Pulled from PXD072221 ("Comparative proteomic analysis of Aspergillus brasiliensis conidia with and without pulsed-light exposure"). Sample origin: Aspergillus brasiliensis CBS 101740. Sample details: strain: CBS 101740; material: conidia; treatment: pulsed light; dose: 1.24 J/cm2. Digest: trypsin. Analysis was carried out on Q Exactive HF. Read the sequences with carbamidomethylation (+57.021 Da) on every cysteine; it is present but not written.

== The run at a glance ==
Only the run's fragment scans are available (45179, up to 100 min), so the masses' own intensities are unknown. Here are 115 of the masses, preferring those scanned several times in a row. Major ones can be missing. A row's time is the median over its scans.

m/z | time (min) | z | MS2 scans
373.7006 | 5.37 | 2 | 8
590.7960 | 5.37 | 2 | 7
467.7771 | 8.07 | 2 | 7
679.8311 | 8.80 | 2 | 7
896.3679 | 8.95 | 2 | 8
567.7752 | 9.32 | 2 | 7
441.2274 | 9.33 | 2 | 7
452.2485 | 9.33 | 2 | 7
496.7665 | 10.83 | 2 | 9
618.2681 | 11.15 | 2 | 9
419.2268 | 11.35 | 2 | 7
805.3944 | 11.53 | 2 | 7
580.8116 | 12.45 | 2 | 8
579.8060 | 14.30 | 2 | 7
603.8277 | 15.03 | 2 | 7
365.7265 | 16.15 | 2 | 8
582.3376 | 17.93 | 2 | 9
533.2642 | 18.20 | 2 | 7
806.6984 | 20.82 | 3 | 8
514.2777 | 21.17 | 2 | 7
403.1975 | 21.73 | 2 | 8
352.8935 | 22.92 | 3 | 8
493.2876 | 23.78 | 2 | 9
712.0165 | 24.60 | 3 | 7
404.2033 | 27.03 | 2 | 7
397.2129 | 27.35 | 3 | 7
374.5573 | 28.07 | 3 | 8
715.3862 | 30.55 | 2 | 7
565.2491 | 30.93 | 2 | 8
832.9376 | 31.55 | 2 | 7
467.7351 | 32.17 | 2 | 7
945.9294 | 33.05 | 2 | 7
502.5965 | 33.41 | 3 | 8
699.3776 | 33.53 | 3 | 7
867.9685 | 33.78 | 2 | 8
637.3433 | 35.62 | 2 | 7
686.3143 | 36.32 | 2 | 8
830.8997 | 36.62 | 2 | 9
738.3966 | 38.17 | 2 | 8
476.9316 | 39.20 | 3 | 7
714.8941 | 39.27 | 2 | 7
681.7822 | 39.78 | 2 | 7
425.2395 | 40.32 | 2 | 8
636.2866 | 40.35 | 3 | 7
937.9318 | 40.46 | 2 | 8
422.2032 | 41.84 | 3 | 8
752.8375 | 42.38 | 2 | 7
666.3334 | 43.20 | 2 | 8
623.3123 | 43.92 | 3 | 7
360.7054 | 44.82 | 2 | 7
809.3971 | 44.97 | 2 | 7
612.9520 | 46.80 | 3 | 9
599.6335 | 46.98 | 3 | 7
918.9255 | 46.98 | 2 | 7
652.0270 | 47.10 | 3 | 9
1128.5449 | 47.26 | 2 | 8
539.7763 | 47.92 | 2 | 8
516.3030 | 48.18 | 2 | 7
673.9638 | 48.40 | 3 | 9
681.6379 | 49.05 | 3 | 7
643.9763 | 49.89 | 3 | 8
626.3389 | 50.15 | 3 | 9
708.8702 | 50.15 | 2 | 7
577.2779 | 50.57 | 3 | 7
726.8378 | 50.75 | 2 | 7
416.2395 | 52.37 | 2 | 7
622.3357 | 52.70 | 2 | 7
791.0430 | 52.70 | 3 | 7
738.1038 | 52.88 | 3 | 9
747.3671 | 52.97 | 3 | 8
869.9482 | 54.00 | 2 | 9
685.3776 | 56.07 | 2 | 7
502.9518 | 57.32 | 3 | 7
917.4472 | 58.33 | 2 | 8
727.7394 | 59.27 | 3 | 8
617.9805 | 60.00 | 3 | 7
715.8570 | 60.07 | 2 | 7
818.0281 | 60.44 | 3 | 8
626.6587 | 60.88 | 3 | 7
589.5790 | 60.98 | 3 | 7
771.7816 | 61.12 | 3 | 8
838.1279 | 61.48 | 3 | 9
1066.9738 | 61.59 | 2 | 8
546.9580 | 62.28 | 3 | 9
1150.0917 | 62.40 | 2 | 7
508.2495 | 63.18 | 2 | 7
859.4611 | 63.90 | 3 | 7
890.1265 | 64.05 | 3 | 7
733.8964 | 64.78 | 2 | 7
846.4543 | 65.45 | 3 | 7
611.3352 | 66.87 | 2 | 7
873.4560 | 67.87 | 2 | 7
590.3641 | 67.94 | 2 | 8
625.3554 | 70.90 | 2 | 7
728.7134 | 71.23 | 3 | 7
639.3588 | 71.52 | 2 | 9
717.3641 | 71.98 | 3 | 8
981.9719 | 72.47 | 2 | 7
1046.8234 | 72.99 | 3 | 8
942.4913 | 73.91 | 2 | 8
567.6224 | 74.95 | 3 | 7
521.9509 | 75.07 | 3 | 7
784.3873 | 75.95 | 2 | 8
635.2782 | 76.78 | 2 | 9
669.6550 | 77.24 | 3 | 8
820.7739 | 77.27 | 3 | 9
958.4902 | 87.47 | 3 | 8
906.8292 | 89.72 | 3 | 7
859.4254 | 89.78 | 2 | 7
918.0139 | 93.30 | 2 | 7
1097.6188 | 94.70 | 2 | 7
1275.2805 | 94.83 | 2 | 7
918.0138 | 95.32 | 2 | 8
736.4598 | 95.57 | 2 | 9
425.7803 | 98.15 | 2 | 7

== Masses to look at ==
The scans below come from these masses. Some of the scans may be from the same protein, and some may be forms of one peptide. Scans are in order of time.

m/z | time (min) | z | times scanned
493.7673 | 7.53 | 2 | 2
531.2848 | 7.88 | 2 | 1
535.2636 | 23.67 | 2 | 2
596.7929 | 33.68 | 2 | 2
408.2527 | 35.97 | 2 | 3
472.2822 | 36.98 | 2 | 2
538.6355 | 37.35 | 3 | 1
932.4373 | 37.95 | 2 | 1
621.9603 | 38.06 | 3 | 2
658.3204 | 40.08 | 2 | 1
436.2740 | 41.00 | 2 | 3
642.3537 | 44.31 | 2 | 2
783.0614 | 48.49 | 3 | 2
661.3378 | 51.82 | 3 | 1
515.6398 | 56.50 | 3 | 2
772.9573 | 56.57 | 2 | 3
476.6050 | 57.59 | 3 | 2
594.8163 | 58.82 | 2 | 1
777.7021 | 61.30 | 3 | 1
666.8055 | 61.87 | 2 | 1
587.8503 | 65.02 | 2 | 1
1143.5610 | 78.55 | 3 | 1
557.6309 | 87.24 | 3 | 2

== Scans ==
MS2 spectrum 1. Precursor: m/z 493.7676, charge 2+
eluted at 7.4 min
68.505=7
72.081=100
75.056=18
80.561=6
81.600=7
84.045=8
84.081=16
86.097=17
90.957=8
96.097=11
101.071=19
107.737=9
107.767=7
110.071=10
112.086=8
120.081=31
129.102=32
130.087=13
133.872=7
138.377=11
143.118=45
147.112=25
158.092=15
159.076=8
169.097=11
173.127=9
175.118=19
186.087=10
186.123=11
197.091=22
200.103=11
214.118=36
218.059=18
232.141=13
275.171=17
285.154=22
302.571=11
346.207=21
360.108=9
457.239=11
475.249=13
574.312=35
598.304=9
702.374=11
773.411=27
Likeliest peptide: VNAQVEAGAK
Certainty: 99%
Alternatives: none in contention
Identified fragments:
68.505=7 ?
72.081=100 imm(V)
75.056=18 ?
80.561=6 ?
81.600=7 ?
84.045=8 imm(E-H2O)
84.081=16 imm(K-NH3)
86.097=17 ?
90.957=8 ?
96.097=11 ?
101.071=19 imm(Q)
107.737=9 ?
107.767=7 ?
110.071=10 ?
112.086=8 ?
120.081=31 ?
129.102=32 y1-H2O
130.087=13 y1-NH3
133.872=7 ?
138.377=11 ?
143.118=45 ?
147.112=25 y1
158.092=15 internal-NA-CO
159.076=8 ?
169.097=11 ?
173.127=9 ?
175.118=19 ?
186.087=10 internal-NA
186.123=11 a2
197.091=22 b2-NH3
200.103=11 internal-AQ
214.118=36 b2
218.059=18 ?
232.141=13 ?
275.171=17 y3
285.154=22 b3
302.571=11 ?
346.207=21 y4
360.108=9 ?
457.239=11 y5-H2O
475.249=13 y5
574.312=35 y6
598.304=9 ?
702.374=11 y7
773.411=27 y8

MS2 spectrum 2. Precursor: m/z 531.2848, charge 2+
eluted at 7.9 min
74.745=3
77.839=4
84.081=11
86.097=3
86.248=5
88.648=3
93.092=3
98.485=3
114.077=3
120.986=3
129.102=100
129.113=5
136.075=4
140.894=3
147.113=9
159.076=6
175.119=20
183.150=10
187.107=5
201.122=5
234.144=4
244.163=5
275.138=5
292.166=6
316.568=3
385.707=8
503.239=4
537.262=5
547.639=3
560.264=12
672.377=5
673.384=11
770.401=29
Likeliest peptide: YKPIGGPDSK
Certainty: 99%
Alternatives: none in contention
Identified fragments:
74.745=3 ?
77.839=4 ?
84.081=11 imm(K-NH3)
86.097=3 imm(L/I)
86.248=5 ?
88.648=3 ?
93.092=3 ?
98.485=3 ?
114.077=3 ?
120.986=3 ?
129.102=100 y1-H2O
129.113=5 ?
136.075=4 imm(Y)
140.894=3 ?
147.113=9 y1
159.076=6 ?
175.119=20 ?
183.150=10 ?
187.107=5 ?
201.122=5 ?
234.144=4 y2
244.163=5 ?
275.138=5 b2-NH3
292.166=6 b2
316.568=3 ?
385.707=8 y8++
503.239=4 y5
537.262=5 internal-PIGGPD
547.639=3 ?
560.264=12 y6
672.377=5 ?
673.384=11 ?
770.401=29 y8

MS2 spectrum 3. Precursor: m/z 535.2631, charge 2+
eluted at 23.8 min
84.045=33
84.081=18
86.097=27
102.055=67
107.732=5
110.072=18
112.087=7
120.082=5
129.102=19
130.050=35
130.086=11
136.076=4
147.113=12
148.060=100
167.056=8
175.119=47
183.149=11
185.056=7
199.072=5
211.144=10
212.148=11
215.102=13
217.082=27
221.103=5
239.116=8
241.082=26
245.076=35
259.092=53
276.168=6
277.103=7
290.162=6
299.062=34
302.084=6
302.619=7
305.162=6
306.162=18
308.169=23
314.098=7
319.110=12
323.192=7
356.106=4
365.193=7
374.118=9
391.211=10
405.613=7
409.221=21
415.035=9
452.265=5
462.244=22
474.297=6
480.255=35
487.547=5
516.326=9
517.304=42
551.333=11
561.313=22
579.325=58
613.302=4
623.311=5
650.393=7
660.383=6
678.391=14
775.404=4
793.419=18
Likeliest peptide: GLHTAVVDEE
Certainty: 99%
Alternatives: none in contention
Identified fragments:
84.045=33 imm(E-H2O)
84.081=18 ?
86.097=27 imm(L/I)
102.055=67 imm(E)
107.732=5 ?
110.072=18 imm(H)
112.087=7 ?
120.082=5 ?
129.102=19 ?
130.050=35 y1-H2O
130.086=11 ?
136.076=4 ?
147.113=12 ?
148.060=100 y1
167.056=8 ?
175.119=47 ?
183.149=11 ?
185.056=7 ?
199.072=5 ?
211.144=10 ?
212.148=11 ?
215.102=13 internal-VD
217.082=27 internal-DE-CO
221.103=5 internal-HT-H2O
239.116=8 internal-HT
241.082=26 ?
245.076=35 internal-DE
259.092=53 y2-H2O
276.168=6 ?
277.103=7 y2
290.162=6 b6++
299.062=34 ?
302.084=6 ?
302.619=7 ?
305.162=6 ?
306.162=18 ?
308.169=23 b3
314.098=7 ?
319.110=12 ?
323.192=7 ?
356.106=4 ?
365.193=7 ?
374.118=9 y3-H2O
391.211=10 b4-H2O
405.613=7 ?
409.221=21 b4
415.035=9 ?
452.265=5 ?
462.244=22 b5-H2O
474.297=6 ?
480.255=35 b5
487.547=5 ?
516.326=9 ?
517.304=42 ?
551.333=11 a6
561.313=22 b6-H2O
579.325=58 b6
613.302=4 ?
623.311=5 ?
650.393=7 a7
660.383=6 b7-H2O
678.391=14 b7
775.404=4 b8-H2O
793.419=18 b8

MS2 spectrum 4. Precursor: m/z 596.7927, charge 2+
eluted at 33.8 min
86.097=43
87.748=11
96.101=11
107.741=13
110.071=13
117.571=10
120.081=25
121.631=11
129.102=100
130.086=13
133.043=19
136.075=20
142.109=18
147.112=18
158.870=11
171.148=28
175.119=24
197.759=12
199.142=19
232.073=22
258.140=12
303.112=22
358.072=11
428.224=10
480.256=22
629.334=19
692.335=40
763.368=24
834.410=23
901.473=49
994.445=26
Likeliest peptide: VVCAAPDFSAR
Certainty: 99%
Alternatives: none in contention
Identified fragments:
86.097=43 ?
87.748=11 ?
96.101=11 ?
107.741=13 ?
110.071=13 ?
117.571=10 ?
120.081=25 imm(F)
121.631=11 ?
129.102=100 ?
130.086=13 ?
133.043=19 imm(C(cam))
136.075=20 ?
142.109=18 ?
147.112=18 ?
158.870=11 ?
171.148=28 a2
175.119=24 y1
197.759=12 ?
199.142=19 b2
232.073=22 ?
258.140=12 ?
303.112=22 internal-CAA
358.072=11 ?
428.224=10 ?
480.256=22 y4
629.334=19 ?
692.335=40 y6
763.368=24 y7
834.410=23 y8
901.473=49 ?
994.445=26 y9

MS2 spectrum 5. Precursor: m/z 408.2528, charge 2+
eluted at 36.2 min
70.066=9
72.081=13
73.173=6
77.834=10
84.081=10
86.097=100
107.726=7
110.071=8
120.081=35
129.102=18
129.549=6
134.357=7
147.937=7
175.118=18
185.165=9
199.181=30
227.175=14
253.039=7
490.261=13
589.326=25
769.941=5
Likeliest peptide: ILVLSDR
Certainty: 90%
Alternatives: none in contention
Identified fragments:
70.066=9 ?
72.081=13 imm(V)
73.173=6 ?
77.834=10 ?
84.081=10 ?
86.097=100 imm(L/I)
107.726=7 ?
110.071=8 ?
120.081=35 ?
129.102=18 ?
129.549=6 ?
134.357=7 ?
147.937=7 ?
175.118=18 y1
185.165=9 ?
199.181=30 a2
227.175=14 b2
253.039=7 ?
490.261=13 y4
589.326=25 y5
769.941=5 ?

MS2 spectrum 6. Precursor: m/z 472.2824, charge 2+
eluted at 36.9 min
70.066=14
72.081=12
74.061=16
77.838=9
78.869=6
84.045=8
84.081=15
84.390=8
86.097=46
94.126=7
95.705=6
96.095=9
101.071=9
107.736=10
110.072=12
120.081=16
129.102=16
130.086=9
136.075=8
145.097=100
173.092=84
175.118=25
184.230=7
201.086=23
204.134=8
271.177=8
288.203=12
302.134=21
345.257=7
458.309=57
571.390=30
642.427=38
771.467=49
Likeliest peptide: TAEAIGIIR
Certainty: 99%
Alternatives: none in contention
Identified fragments:
70.066=14 ?
72.081=12 ?
74.061=16 a1
77.838=9 ?
78.869=6 ?
84.045=8 imm(E-H2O)
84.081=15 ?
84.390=8 ?
86.097=46 imm(L/I)
94.126=7 ?
95.705=6 ?
96.095=9 ?
101.071=9 ?
107.736=10 ?
110.072=12 ?
120.081=16 ?
129.102=16 ?
130.086=9 ?
136.075=8 ?
145.097=100 a2
173.092=84 b2
175.118=25 y1
184.230=7 ?
201.086=23 internal-AE
204.134=8 ?
271.177=8 y2-NH3
288.203=12 y2
302.134=21 b3
345.257=7 ?
458.309=57 y4
571.390=30 y5
642.427=38 y6
771.467=49 y7

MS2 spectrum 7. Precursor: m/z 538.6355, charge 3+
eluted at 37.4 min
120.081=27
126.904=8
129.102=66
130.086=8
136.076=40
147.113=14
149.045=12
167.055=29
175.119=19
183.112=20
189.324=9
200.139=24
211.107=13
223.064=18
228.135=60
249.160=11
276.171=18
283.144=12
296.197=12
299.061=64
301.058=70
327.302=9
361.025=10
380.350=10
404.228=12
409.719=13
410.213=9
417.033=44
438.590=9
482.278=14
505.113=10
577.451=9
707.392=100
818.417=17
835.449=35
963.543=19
Likeliest peptide: LNLYFKQPNLHAR
Certainty: 90%
Alternatives: none in contention
Identified fragments:
120.081=27 imm(F)
126.904=8 ?
129.102=66 ?
130.086=8 ?
136.076=40 imm(Y)
147.113=14 ?
149.045=12 ?
167.055=29 ?
175.119=19 y1
183.112=20 ?
189.324=9 ?
200.139=24 a2
211.107=13 b2-NH3
223.064=18 ?
228.135=60 b2
249.160=11 ?
276.171=18 internal-FK
283.144=12 ?
296.197=12 ?
299.061=64 ?
301.058=70 ?
327.302=9 ?
361.025=10 ?
380.350=10 ?
404.228=12 internal-FKQ
409.719=13 y7-NH3++
410.213=9 ?
417.033=44 ?
438.590=9 ?
482.278=14 y8++
505.113=10 ?
577.451=9 ?
707.392=100 y6
818.417=17 y7-NH3
835.449=35 y7
963.543=19 y8

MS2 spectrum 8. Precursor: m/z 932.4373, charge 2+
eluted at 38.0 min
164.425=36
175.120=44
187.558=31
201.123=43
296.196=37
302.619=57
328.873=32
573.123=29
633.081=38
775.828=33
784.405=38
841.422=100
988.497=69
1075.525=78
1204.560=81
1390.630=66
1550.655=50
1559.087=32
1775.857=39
Likeliest peptide: ISICGEESFGTGSNHIR
Certainty: 99%
Alternatives: none in contention
Identified fragments:
164.425=36 ?
175.120=44 y1
187.558=31 ?
201.123=43 b2
296.196=37 b3-H2O
302.619=57 ?
328.873=32 ?
573.123=29 ?
633.081=38 ?
775.828=33 y14++
784.405=38 y7
841.422=100 y8
988.497=69 y9
1075.525=78 y10
1204.560=81 y11
1390.630=66 y13
1550.655=50 y14
1559.087=32 ?
1775.857=39 ?

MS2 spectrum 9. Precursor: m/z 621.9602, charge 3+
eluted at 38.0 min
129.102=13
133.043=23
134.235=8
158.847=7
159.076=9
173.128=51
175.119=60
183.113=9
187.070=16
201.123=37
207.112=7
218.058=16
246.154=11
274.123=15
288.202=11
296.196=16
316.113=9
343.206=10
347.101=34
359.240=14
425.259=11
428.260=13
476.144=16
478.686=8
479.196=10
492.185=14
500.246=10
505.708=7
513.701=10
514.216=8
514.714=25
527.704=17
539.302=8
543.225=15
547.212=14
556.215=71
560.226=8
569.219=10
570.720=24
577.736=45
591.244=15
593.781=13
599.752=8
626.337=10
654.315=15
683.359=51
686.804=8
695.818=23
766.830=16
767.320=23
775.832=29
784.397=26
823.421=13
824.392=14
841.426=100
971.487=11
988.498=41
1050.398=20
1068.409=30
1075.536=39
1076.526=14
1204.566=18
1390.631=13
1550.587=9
The same neutral mass as scan 8, at another charge and at about the same time. Recurring here: that scan's y1, y7, y8, y9, y10, y11, y13 and y14++.
Likeliest peptide: ISICGEESFGTGSNHIR
Certainty: 99%
Alternatives: none in contention
Identified fragments:
129.102=13 ?
133.043=23 imm(C(cam))
134.235=8 ?
158.847=7 ?
159.076=9 internal-GT
173.128=51 a2
175.119=60 y1
183.113=9 b2-H2O
187.070=16 internal-GE
201.123=37 b2
207.112=7 ?
218.058=16 internal-CG
246.154=11 ?
274.123=15 internal-IC
288.202=11 y2
296.196=16 b3-H2O
316.113=9 internal-GEE
343.206=10 ?
347.101=34 internal-CGE
359.240=14 ?
425.259=11 y3
428.260=13 ?
476.144=16 internal-CGEE
478.686=8 ?
479.196=10 ?
492.185=14 ?
500.246=10 ?
505.708=7 ?
513.701=10 ?
514.216=8 ?
514.714=25 ?
527.704=17 ?
539.302=8 y4
543.225=15 ?
547.212=14 ?
556.215=71 ?
560.226=8 ?
569.219=10 ?
570.720=24 ?
577.736=45 ?
591.244=15 ?
593.781=13 y11-H2O++
599.752=8 ?
626.337=10 y5
654.315=15 ?
683.359=51 y6
686.804=8 y13-H2O++
695.818=23 y13++
766.830=16 y14-H2O++
767.320=23 y14-NH3++
775.832=29 y14++
784.397=26 y7
823.421=13 y8-H2O
824.392=14 y8-NH3
841.426=100 y8
971.487=11 ?
988.498=41 y9
1050.398=20 ?
1068.409=30 ?
1075.536=39 y10
1076.526=14 ?
1204.566=18 y11
1390.631=13 y13
1550.587=9 ?

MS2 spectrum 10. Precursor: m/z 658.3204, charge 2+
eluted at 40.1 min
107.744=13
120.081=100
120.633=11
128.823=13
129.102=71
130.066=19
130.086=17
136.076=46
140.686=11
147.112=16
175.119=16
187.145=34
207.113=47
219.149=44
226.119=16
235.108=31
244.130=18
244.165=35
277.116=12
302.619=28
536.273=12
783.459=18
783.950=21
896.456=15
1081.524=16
Likeliest peptide: AYANNFVYEPK
Certainty: 99%
Alternatives: none in contention
Identified fragments:
107.744=13 ?
120.081=100 imm(F)
120.633=11 ?
128.823=13 ?
129.102=71 y1-H2O
130.066=19 ?
130.086=17 y1-NH3
136.076=46 imm(Y)
140.686=11 ?
147.112=16 y1
175.119=16 ?
187.145=34 ?
207.113=47 a2
219.149=44 ?
226.119=16 ?
235.108=31 b2
244.130=18 ?
244.165=35 y2
277.116=12 ?
302.619=28 ?
536.273=12 y4
783.459=18 ?
783.950=21 ?
896.456=15 y7
1081.524=16 y9

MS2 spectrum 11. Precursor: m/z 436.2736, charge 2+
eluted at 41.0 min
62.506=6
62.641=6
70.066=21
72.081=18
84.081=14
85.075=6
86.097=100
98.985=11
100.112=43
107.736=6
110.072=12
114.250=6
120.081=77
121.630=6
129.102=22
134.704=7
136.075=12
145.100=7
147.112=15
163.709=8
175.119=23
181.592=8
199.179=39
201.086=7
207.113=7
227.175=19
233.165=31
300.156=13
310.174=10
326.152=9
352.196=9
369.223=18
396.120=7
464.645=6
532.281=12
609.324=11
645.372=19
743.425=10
Likeliest peptide: LIIYPPR
Certainty: 60%
Alternatives: none in contention
Identified fragments:
62.506=6 ?
62.641=6 ?
70.066=21 imm(P)
72.081=18 ?
84.081=14 ?
85.075=6 ?
86.097=100 imm(L/I)
98.985=11 ?
100.112=43 ?
107.736=6 ?
110.072=12 ?
114.250=6 ?
120.081=77 ?
121.630=6 ?
129.102=22 ?
134.704=7 ?
136.075=12 imm(Y)
145.100=7 ?
147.112=15 ?
163.709=8 ?
175.119=23 y1
181.592=8 ?
199.179=39 a2
201.086=7 ?
207.113=7 ?
227.175=19 b2
233.165=31 ?
300.156=13 ?
310.174=10 ?
326.152=9 ?
352.196=9 y3-NH3
369.223=18 y3
396.120=7 ?
464.645=6 ?
532.281=12 y4
609.324=11 ?
645.372=19 y5
743.425=10 ?

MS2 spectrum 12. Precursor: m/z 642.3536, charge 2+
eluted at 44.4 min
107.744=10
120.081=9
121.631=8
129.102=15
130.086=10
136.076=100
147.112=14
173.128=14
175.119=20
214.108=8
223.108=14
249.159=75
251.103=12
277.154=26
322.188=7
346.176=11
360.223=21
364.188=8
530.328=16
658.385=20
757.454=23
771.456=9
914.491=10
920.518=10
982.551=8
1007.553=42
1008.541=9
Likeliest peptide: LYSYVQAVNVK
Certainty: 99%
Alternatives: none in contention
Identified fragments:
107.744=10 ?
120.081=9 ?
121.631=8 ?
129.102=15 y1-H2O
130.086=10 y1-NH3
136.076=100 imm(Y)
147.112=14 y1
173.128=14 ?
175.119=20 ?
214.108=8 ?
223.108=14 internal-YS-CO
249.159=75 a2
251.103=12 internal-YS
277.154=26 b2
322.188=7 ?
346.176=11 b3-H2O
360.223=21 y3
364.188=8 b3
530.328=16 y5
658.385=20 y6
757.454=23 y7
771.456=9 ?
914.491=10 ?
920.518=10 y8
982.551=8 ?
1007.553=42 y9
1008.541=9 ?

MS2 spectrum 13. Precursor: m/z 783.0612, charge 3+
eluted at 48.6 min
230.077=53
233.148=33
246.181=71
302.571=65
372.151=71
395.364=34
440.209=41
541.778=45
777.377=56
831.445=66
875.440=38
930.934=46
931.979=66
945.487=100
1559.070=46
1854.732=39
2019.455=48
Likeliest peptide: AANDLLNKDFYHNSAANLEVK
Certainty: 90%
Alternatives: none in contention
Identified fragments:
230.077=53 internal-ND
233.148=33 ?
246.181=71 y2
302.571=65 ?
372.151=71 b4
395.364=34 ?
440.209=41 ?
541.778=45 y10++
777.377=56 parent-NH3+++
831.445=66 y8
875.440=38 y15++
930.934=46 ?
931.979=66 y16++
945.487=100 y9
1559.070=46 ?
1854.732=39 ?
2019.455=48 ?

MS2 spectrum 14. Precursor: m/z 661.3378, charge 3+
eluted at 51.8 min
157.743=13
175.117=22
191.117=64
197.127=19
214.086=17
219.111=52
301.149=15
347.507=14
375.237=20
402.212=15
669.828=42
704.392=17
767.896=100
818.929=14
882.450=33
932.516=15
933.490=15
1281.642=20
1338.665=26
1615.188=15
Likeliest peptide: FAAGTPVGPDHEVTLDSLR
Certainty: 90%
Alternatives: none in contention
Identified fragments:
157.743=13 ?
175.117=22 y1
191.117=64 a2
197.127=19 internal-PV
214.086=17 ?
219.111=52 b2
301.149=15 internal-AAGT
347.507=14 ?
375.237=20 y3
402.212=15 ?
669.828=42 y12++
704.392=17 y6
767.896=100 y14++
818.929=14 ?
882.450=33 y17++
932.516=15 y8
933.490=15 ?
1281.642=20 y11
1338.665=26 y12
1615.188=15 ?

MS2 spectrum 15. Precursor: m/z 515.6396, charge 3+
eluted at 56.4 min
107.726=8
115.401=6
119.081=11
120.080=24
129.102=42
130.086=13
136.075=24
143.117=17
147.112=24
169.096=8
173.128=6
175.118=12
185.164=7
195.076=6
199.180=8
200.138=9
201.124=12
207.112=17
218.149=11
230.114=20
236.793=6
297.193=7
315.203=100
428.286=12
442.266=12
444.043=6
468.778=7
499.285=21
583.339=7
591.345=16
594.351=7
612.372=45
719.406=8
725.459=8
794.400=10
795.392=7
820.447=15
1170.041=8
Likeliest peptide: GLKAEILTQYLPAK
Certainty: 99%
Alternatives: none in contention
Identified fragments:
107.726=8 ?
115.401=6 ?
119.081=11 ?
120.080=24 ?
129.102=42 y1-H2O
130.086=13 y1-NH3
136.075=24 imm(Y)
143.117=17 a2
147.112=24 y1
169.096=8 internal-PA
173.128=6 ?
175.118=12 ?
185.164=7 ?
195.076=6 ?
199.180=8 ?
200.138=9 y2-H2O
201.124=12 y2-NH3
207.112=17 ?
218.149=11 y2
230.114=20 internal-TQ
236.793=6 ?
297.193=7 y3-H2O
315.203=100 y3
428.286=12 y4
442.266=12 internal-LKAE
444.043=6 ?
468.778=7 b9-H2O++
499.285=21 b5
583.339=7 ?
591.345=16 y5
594.351=7 b6-H2O
612.372=45 b6
719.406=8 y6
725.459=8 b7
794.400=10 ?
795.392=7 ?
820.447=15 y7
1170.041=8 ?

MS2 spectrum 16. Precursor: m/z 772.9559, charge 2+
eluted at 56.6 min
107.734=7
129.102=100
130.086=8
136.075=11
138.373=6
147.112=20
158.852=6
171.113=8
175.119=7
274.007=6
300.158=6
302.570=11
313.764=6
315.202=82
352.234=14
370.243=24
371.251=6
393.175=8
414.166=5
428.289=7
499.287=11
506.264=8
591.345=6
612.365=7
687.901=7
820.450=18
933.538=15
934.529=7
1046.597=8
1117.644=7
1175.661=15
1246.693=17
The same neutral mass as scan 15, in a different charge state and at about the same time. Shared peaks include that scan's b5, b6, y1, y3, y4, y5 and y7.
Likeliest peptide: GLKAEILTQYLPAK
Certainty: 99%
Alternatives: none in contention
Identified fragments:
107.734=7 ?
129.102=100 y1-H2O
130.086=8 y1-NH3
136.075=11 imm(Y)
138.373=6 ?
147.112=20 y1
158.852=6 ?
171.113=8 b2
175.119=7 ?
274.007=6 ?
300.158=6 ?
302.570=11 ?
313.764=6 ?
315.202=82 y3
352.234=14 b4-H2O
370.243=24 b4
371.251=6 ?
393.175=8 internal-TQY
414.166=5 ?
428.289=7 y4
499.287=11 b5
506.264=8 ?
591.345=6 y5
612.365=7 b6
687.901=7 y12++
820.450=18 y7
933.538=15 y8
934.529=7 ?
1046.597=8 ?
1117.644=7 ?
1175.661=15 y10
1246.693=17 y11

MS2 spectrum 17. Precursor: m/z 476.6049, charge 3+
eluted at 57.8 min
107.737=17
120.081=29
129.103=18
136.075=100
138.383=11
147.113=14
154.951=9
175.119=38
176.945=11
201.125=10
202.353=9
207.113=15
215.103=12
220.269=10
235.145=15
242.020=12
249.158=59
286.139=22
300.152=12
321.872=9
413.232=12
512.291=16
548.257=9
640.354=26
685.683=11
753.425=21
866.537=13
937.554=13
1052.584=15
Likeliest peptide: LYVDALLQVHTR
Certainty: 99%
Alternatives: none in contention
Identified fragments:
107.737=17 ?
120.081=29 ?
129.103=18 ?
136.075=100 imm(Y)
138.383=11 ?
147.113=14 ?
154.951=9 ?
175.119=38 y1
176.945=11 ?
201.125=10 ?
202.353=9 ?
207.113=15 y3++
215.103=12 internal-VD
220.269=10 ?
235.145=15 ?
242.020=12 ?
249.158=59 a2
286.139=22 internal-VDA
300.152=12 ?
321.872=9 ?
413.232=12 y3
512.291=16 y4
548.257=9 ?
640.354=26 y5
685.683=11 ?
753.425=21 y6
866.537=13 y7
937.554=13 y8
1052.584=15 y9

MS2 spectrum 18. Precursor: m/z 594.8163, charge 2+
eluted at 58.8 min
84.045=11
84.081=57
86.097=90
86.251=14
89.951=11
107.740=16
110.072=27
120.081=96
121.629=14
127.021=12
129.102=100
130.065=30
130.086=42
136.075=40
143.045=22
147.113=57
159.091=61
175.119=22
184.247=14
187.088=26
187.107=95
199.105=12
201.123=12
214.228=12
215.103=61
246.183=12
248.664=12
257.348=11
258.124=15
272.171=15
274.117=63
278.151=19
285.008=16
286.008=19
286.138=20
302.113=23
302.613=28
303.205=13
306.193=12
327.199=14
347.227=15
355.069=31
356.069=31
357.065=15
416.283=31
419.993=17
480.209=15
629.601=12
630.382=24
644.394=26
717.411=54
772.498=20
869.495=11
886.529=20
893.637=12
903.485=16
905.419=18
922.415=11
Likeliest peptide: DVAWSPSVLSK
Certainty: 99%
Alternatives: none in contention
Identified fragments:
84.045=11 ?
84.081=57 imm(K-NH3)
86.097=90 imm(L/I)
86.251=14 ?
89.951=11 ?
107.740=16 ?
110.072=27 ?
120.081=96 ?
121.629=14 ?
127.021=12 ?
129.102=100 y1-H2O
130.065=30 ?
130.086=42 y1-NH3
136.075=40 ?
143.045=22 ?
147.113=57 y1
159.091=61 imm(W)
175.119=22 ?
184.247=14 ?
187.088=26 ?
187.107=95 a2
199.105=12 ?
201.123=12 ?
214.228=12 ?
215.103=61 b2
246.183=12 ?
248.664=12 ?
257.348=11 ?
258.124=15 ?
272.171=15 ?
274.117=63 ?
278.151=19 ?
285.008=16 ?
286.008=19 ?
286.138=20 b3
302.113=23 ?
302.613=28 ?
303.205=13 ?
306.193=12 ?
327.199=14 ?
347.227=15 y3
355.069=31 ?
356.069=31 ?
357.065=15 ?
416.283=31 ?
419.993=17 ?
480.209=15 ?
629.601=12 ?
630.382=24 y6
644.394=26 ?
717.411=54 y7
772.498=20 ?
869.495=11 ?
886.529=20 ?
893.637=12 ?
903.485=16 y8
905.419=18 ?
922.415=11 ?

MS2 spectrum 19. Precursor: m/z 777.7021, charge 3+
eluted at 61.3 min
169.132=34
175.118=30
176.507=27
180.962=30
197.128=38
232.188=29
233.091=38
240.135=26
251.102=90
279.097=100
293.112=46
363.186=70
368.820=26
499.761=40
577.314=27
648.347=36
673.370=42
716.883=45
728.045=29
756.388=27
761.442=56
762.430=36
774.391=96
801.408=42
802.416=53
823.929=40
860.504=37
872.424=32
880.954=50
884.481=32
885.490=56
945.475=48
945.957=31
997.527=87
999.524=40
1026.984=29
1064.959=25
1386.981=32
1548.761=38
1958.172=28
Likeliest peptide: YDYENVDSDGANKVIATLSEK
Certainty: 99%
Alternatives: none in contention
Identified fragments:
169.132=34 ?
175.118=30 ?
176.507=27 ?
180.962=30 ?
197.128=38 ?
232.188=29 ?
233.091=38 ?
240.135=26 ?
251.102=90 a2
279.097=100 b2
293.112=46 internal-YE
363.186=70 y3
368.820=26 ?
499.761=40 ?
577.314=27 y5
648.347=36 y6
673.370=42 y13++
716.883=45 y14++
728.045=29 ?
756.388=27 ?
761.442=56 y7
762.430=36 ?
774.391=96 y15++
801.408=42 ?
802.416=53 ?
823.929=40 y16++
860.504=37 y8
872.424=32 ?
880.954=50 y17++
884.481=32 ?
885.490=56 ?
945.475=48 y18++
945.957=31 ?
997.527=87 ?
999.524=40 ?
1026.984=29 ?
1064.959=25 ?
1386.981=32 ?
1548.761=38 ?
1958.172=28 ?

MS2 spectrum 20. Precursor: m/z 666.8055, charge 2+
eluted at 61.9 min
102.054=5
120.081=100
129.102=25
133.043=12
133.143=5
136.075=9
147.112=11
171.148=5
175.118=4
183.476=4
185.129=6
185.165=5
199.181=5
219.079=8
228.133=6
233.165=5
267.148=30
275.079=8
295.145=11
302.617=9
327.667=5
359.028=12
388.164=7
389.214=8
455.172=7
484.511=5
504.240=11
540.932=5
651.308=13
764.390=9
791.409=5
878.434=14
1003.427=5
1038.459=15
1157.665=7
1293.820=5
Likeliest peptide: FFCNLFDNQK
Certainty: 99%
Alternatives: none in contention
Identified fragments:
102.054=5 ?
120.081=100 imm(F)
129.102=25 y1-H2O
133.043=12 imm(C(cam))
133.143=5 ?
136.075=9 ?
147.112=11 y1
171.148=5 ?
175.118=4 ?
183.476=4 ?
185.129=6 ?
185.165=5 ?
199.181=5 ?
219.079=8 ?
228.133=6 internal-NL
233.165=5 ?
267.148=30 a2
275.079=8 internal-CN
295.145=11 b2
302.617=9 ?
327.667=5 ?
359.028=12 ?
388.164=7 internal-CNL
389.214=8 y3
455.172=7 b3
484.511=5 ?
504.240=11 y4
540.932=5 ?
651.308=13 y5
764.390=9 y6
791.409=5 ?
878.434=14 y7
1003.427=5 ?
1038.459=15 y8
1157.665=7 ?
1293.820=5 ?

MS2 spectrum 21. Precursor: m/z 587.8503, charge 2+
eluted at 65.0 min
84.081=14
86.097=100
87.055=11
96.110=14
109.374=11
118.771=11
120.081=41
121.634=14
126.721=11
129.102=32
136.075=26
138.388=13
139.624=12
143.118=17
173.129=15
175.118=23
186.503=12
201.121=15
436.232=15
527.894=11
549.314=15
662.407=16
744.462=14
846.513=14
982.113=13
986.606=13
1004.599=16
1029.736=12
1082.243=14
Likeliest peptide: VAGTALLLFNR
Certainty: 99%
Alternatives: none in contention
Identified fragments:
84.081=14 ?
86.097=100 imm(L/I)
87.055=11 imm(N)
96.110=14 ?
109.374=11 ?
118.771=11 ?
120.081=41 imm(F)
121.634=14 ?
126.721=11 ?
129.102=32 ?
136.075=26 ?
138.388=13 ?
139.624=12 ?
143.118=17 a2
173.129=15 ?
175.118=23 y1
186.503=12 ?
201.121=15 ?
436.232=15 y3
527.894=11 ?
549.314=15 y4
662.407=16 y5
744.462=14 ?
846.513=14 y7
982.113=13 ?
986.606=13 ?
1004.599=16 y9
1029.736=12 ?
1082.243=14 ?

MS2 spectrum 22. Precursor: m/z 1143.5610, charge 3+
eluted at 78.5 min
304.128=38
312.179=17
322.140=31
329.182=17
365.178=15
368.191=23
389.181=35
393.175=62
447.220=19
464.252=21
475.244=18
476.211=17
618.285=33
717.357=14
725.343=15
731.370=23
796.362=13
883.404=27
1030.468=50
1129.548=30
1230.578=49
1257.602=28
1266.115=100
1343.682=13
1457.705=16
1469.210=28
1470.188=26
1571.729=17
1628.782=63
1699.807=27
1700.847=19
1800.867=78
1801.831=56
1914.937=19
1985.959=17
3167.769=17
Likeliest peptide: YSAAVGYSVPQYSAAITAGNNLTVFSASYYHR
Certainty: 99%
Alternatives: none in contention
Identified fragments:
304.128=38 b3-H2O
312.179=17 y2
322.140=31 b3
329.182=17 internal-NLT
365.178=15 a4
368.191=23 ?
389.181=35 internal-PQY
393.175=62 b4
447.220=19 internal-YSVP
464.252=21 ?
475.244=18 y3
476.211=17 internal-PQYS
618.285=33 internal-PQYSAA
717.357=14 ?
725.343=15 y5
731.370=23 ?
796.362=13 y6
883.404=27 y7
1030.468=50 y8
1129.548=30 y9
1230.578=49 y10
1257.602=28 y23-NH3++
1266.115=100 y23++
1343.682=13 y11
1457.705=16 y12
1469.210=28 y27++
1470.188=26 ?
1571.729=17 y13
1628.782=63 b16
1699.807=27 y15
1700.847=19 ?
1800.867=78 b18
1801.831=56 ?
1914.937=19 ?
1985.959=17 ?
3167.769=17 ?

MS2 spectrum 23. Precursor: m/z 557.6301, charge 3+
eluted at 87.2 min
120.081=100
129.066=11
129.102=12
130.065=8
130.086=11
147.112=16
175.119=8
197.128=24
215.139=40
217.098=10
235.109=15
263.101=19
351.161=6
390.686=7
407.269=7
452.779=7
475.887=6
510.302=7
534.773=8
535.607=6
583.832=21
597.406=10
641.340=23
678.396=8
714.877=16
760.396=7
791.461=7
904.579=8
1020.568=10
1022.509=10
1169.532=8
Likeliest peptide: EIFDFDLIRDFLK
Certainty: 99%
Alternatives: none in contention
Identified fragments:
120.081=100 imm(F)
129.066=11 ?
129.102=12 y1-H2O
130.065=8 ?
130.086=11 y1-NH3
147.112=16 y1
175.119=8 ?
197.128=24 ?
215.139=40 a2
217.098=10 ?
235.109=15 internal-FD-CO
263.101=19 internal-FD
351.161=6 ?
390.686=7 ?
407.269=7 y3
452.779=7 y7++
475.887=6 ?
510.302=7 y8++
534.773=8 ?
535.607=6 ?
583.832=21 y9++
597.406=10 ?
641.340=23 y10++
678.396=8 y5
714.877=16 y11++
760.396=7 ?
791.461=7 ?
904.579=8 y7
1020.568=10 ?
1022.509=10 ?
1169.532=8 ?

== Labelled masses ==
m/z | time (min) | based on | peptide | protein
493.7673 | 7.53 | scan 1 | VNAQVEAGAK | Mitochondrial outer membrane protein porin (A0A1L9UIC0)
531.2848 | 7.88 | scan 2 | YKPIGGPDSK | Hypervirulence associated protein TUDOR domain-containing protein (A0A1L9UWG1)
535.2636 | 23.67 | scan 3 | GLHTAVVDEE | 60S ribosomal protein L31 (A0A1L9UNZ5)
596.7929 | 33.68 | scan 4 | VVCAAPDFSAR | FAD-binding domain-containing protein (A0A1L9U2S0)
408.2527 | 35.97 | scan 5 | ILVLSDR | Glutamate synthase [NADH] (A0A1L9UMR5)
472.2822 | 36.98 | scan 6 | TAEAIGIIR | Hypervirulence associated protein TUDOR domain-containing protein (A0A1L9UWG1)
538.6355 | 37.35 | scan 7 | LNLYFKQPNLHAR | Mitochondrial outer membrane protein porin (A0A1L9UIC0)
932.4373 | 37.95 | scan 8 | ISICGEESFGTGSNHIR | Phosphoglucomutase (A0A1L9UWS2)
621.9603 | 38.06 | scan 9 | ISICGEESFGTGSNHIR | Phosphoglucomutase (A0A1L9UWS2)
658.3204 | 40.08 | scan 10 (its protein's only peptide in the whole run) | AYANNFVYEPK | NADH dehydrogenase [ubiquinone] iron-sulfur protein 4, mitochondrial (A0A1L9V2U0) (rests on one peptide)
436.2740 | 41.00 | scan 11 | LIIYPPR (uncertain) | Glutamate synthase [NADH] (A0A1L9UMR5), if the peptide is right
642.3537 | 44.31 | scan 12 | LYSYVQAVNVK | 60S ribosomal protein L31 (A0A1L9UNZ5)
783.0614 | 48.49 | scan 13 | AANDLLNKDFYHNSAANLEVK | Mitochondrial outer membrane protein porin (A0A1L9UIC0)
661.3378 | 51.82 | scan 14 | FAAGTPVGPDHEVTLDSLR | Glutamate synthase [NADH] (A0A1L9UMR5)
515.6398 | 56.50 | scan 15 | GLKAEILTQYLPAK | Mitochondrial outer membrane protein porin (A0A1L9UIC0)
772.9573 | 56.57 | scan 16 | GLKAEILTQYLPAK | Mitochondrial outer membrane protein porin (A0A1L9UIC0)
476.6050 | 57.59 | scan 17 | LYVDALLQVHTR | Cullin-1 (A0A1L9UPP8)
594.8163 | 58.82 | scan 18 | DVAWSPSVLSK | Protein transport protein SEC13 (A0A1L9UIG1)
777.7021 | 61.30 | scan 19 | YDYENVDSDGANKVIATLSEK | Phosphoglucomutase (A0A1L9UWS2)
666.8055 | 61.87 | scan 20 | FFCNLFDNQK | Phosphoglucomutase (A0A1L9UWS2)
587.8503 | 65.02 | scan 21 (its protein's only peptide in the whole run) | VAGTALLLFNR | E3 ubiquitin-protein ligase listerin (A0A1L9UPA4) (rests on one peptide)
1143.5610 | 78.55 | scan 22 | YSAAVGYSVPQYSAAITAGNNLTVFSASYYHR | Mitochondrial outer membrane protein porin (A0A1L9UIC0)
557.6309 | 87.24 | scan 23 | EIFDFDLIRDFLK | Phosphoglucomutase (A0A1L9UWS2)

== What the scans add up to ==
- Scans 1, 7, 13, 15, 16 and 22: 5 peptides of Mitochondrial outer membrane protein porin (ASPBRDRAFT_31085, A0A1L9UIC0). These scans cover residues 13-33, 160-173, 180-192 and 232-273 of its 350 residues.
- Scans 2 and 6: 2 peptides of Hypervirulence associated protein TUDOR domain-containing protein (ASPBRDRAFT_391020, A0A1L9UWG1). These scans cover residues 12-30 of its 76 residues.
- Scans 3 and 12: 2 peptides of 60S ribosomal protein L31 (ASPBRDRAFT_40945, A0A1L9UNZ5). These scans cover residues 70-80 and 84-93 of its 93 residues.
- Scans 5 and 14: 2 peptides of Glutamate synthase [NADH] (ASPBRDRAFT_195651, A0A1L9UMR5). These scans cover residues 678-684 and 1825-1843 of its 2126 residues. Scan 11 may belong here too.
- Scans 8, 9, 19, 20 and 23: 4 peptides of Phosphoglucomutase (ASPBRDRAFT_26569, A0A1L9UWS2). These scans cover residues 192-204, 351-377 and 425-445 of its 555 residues.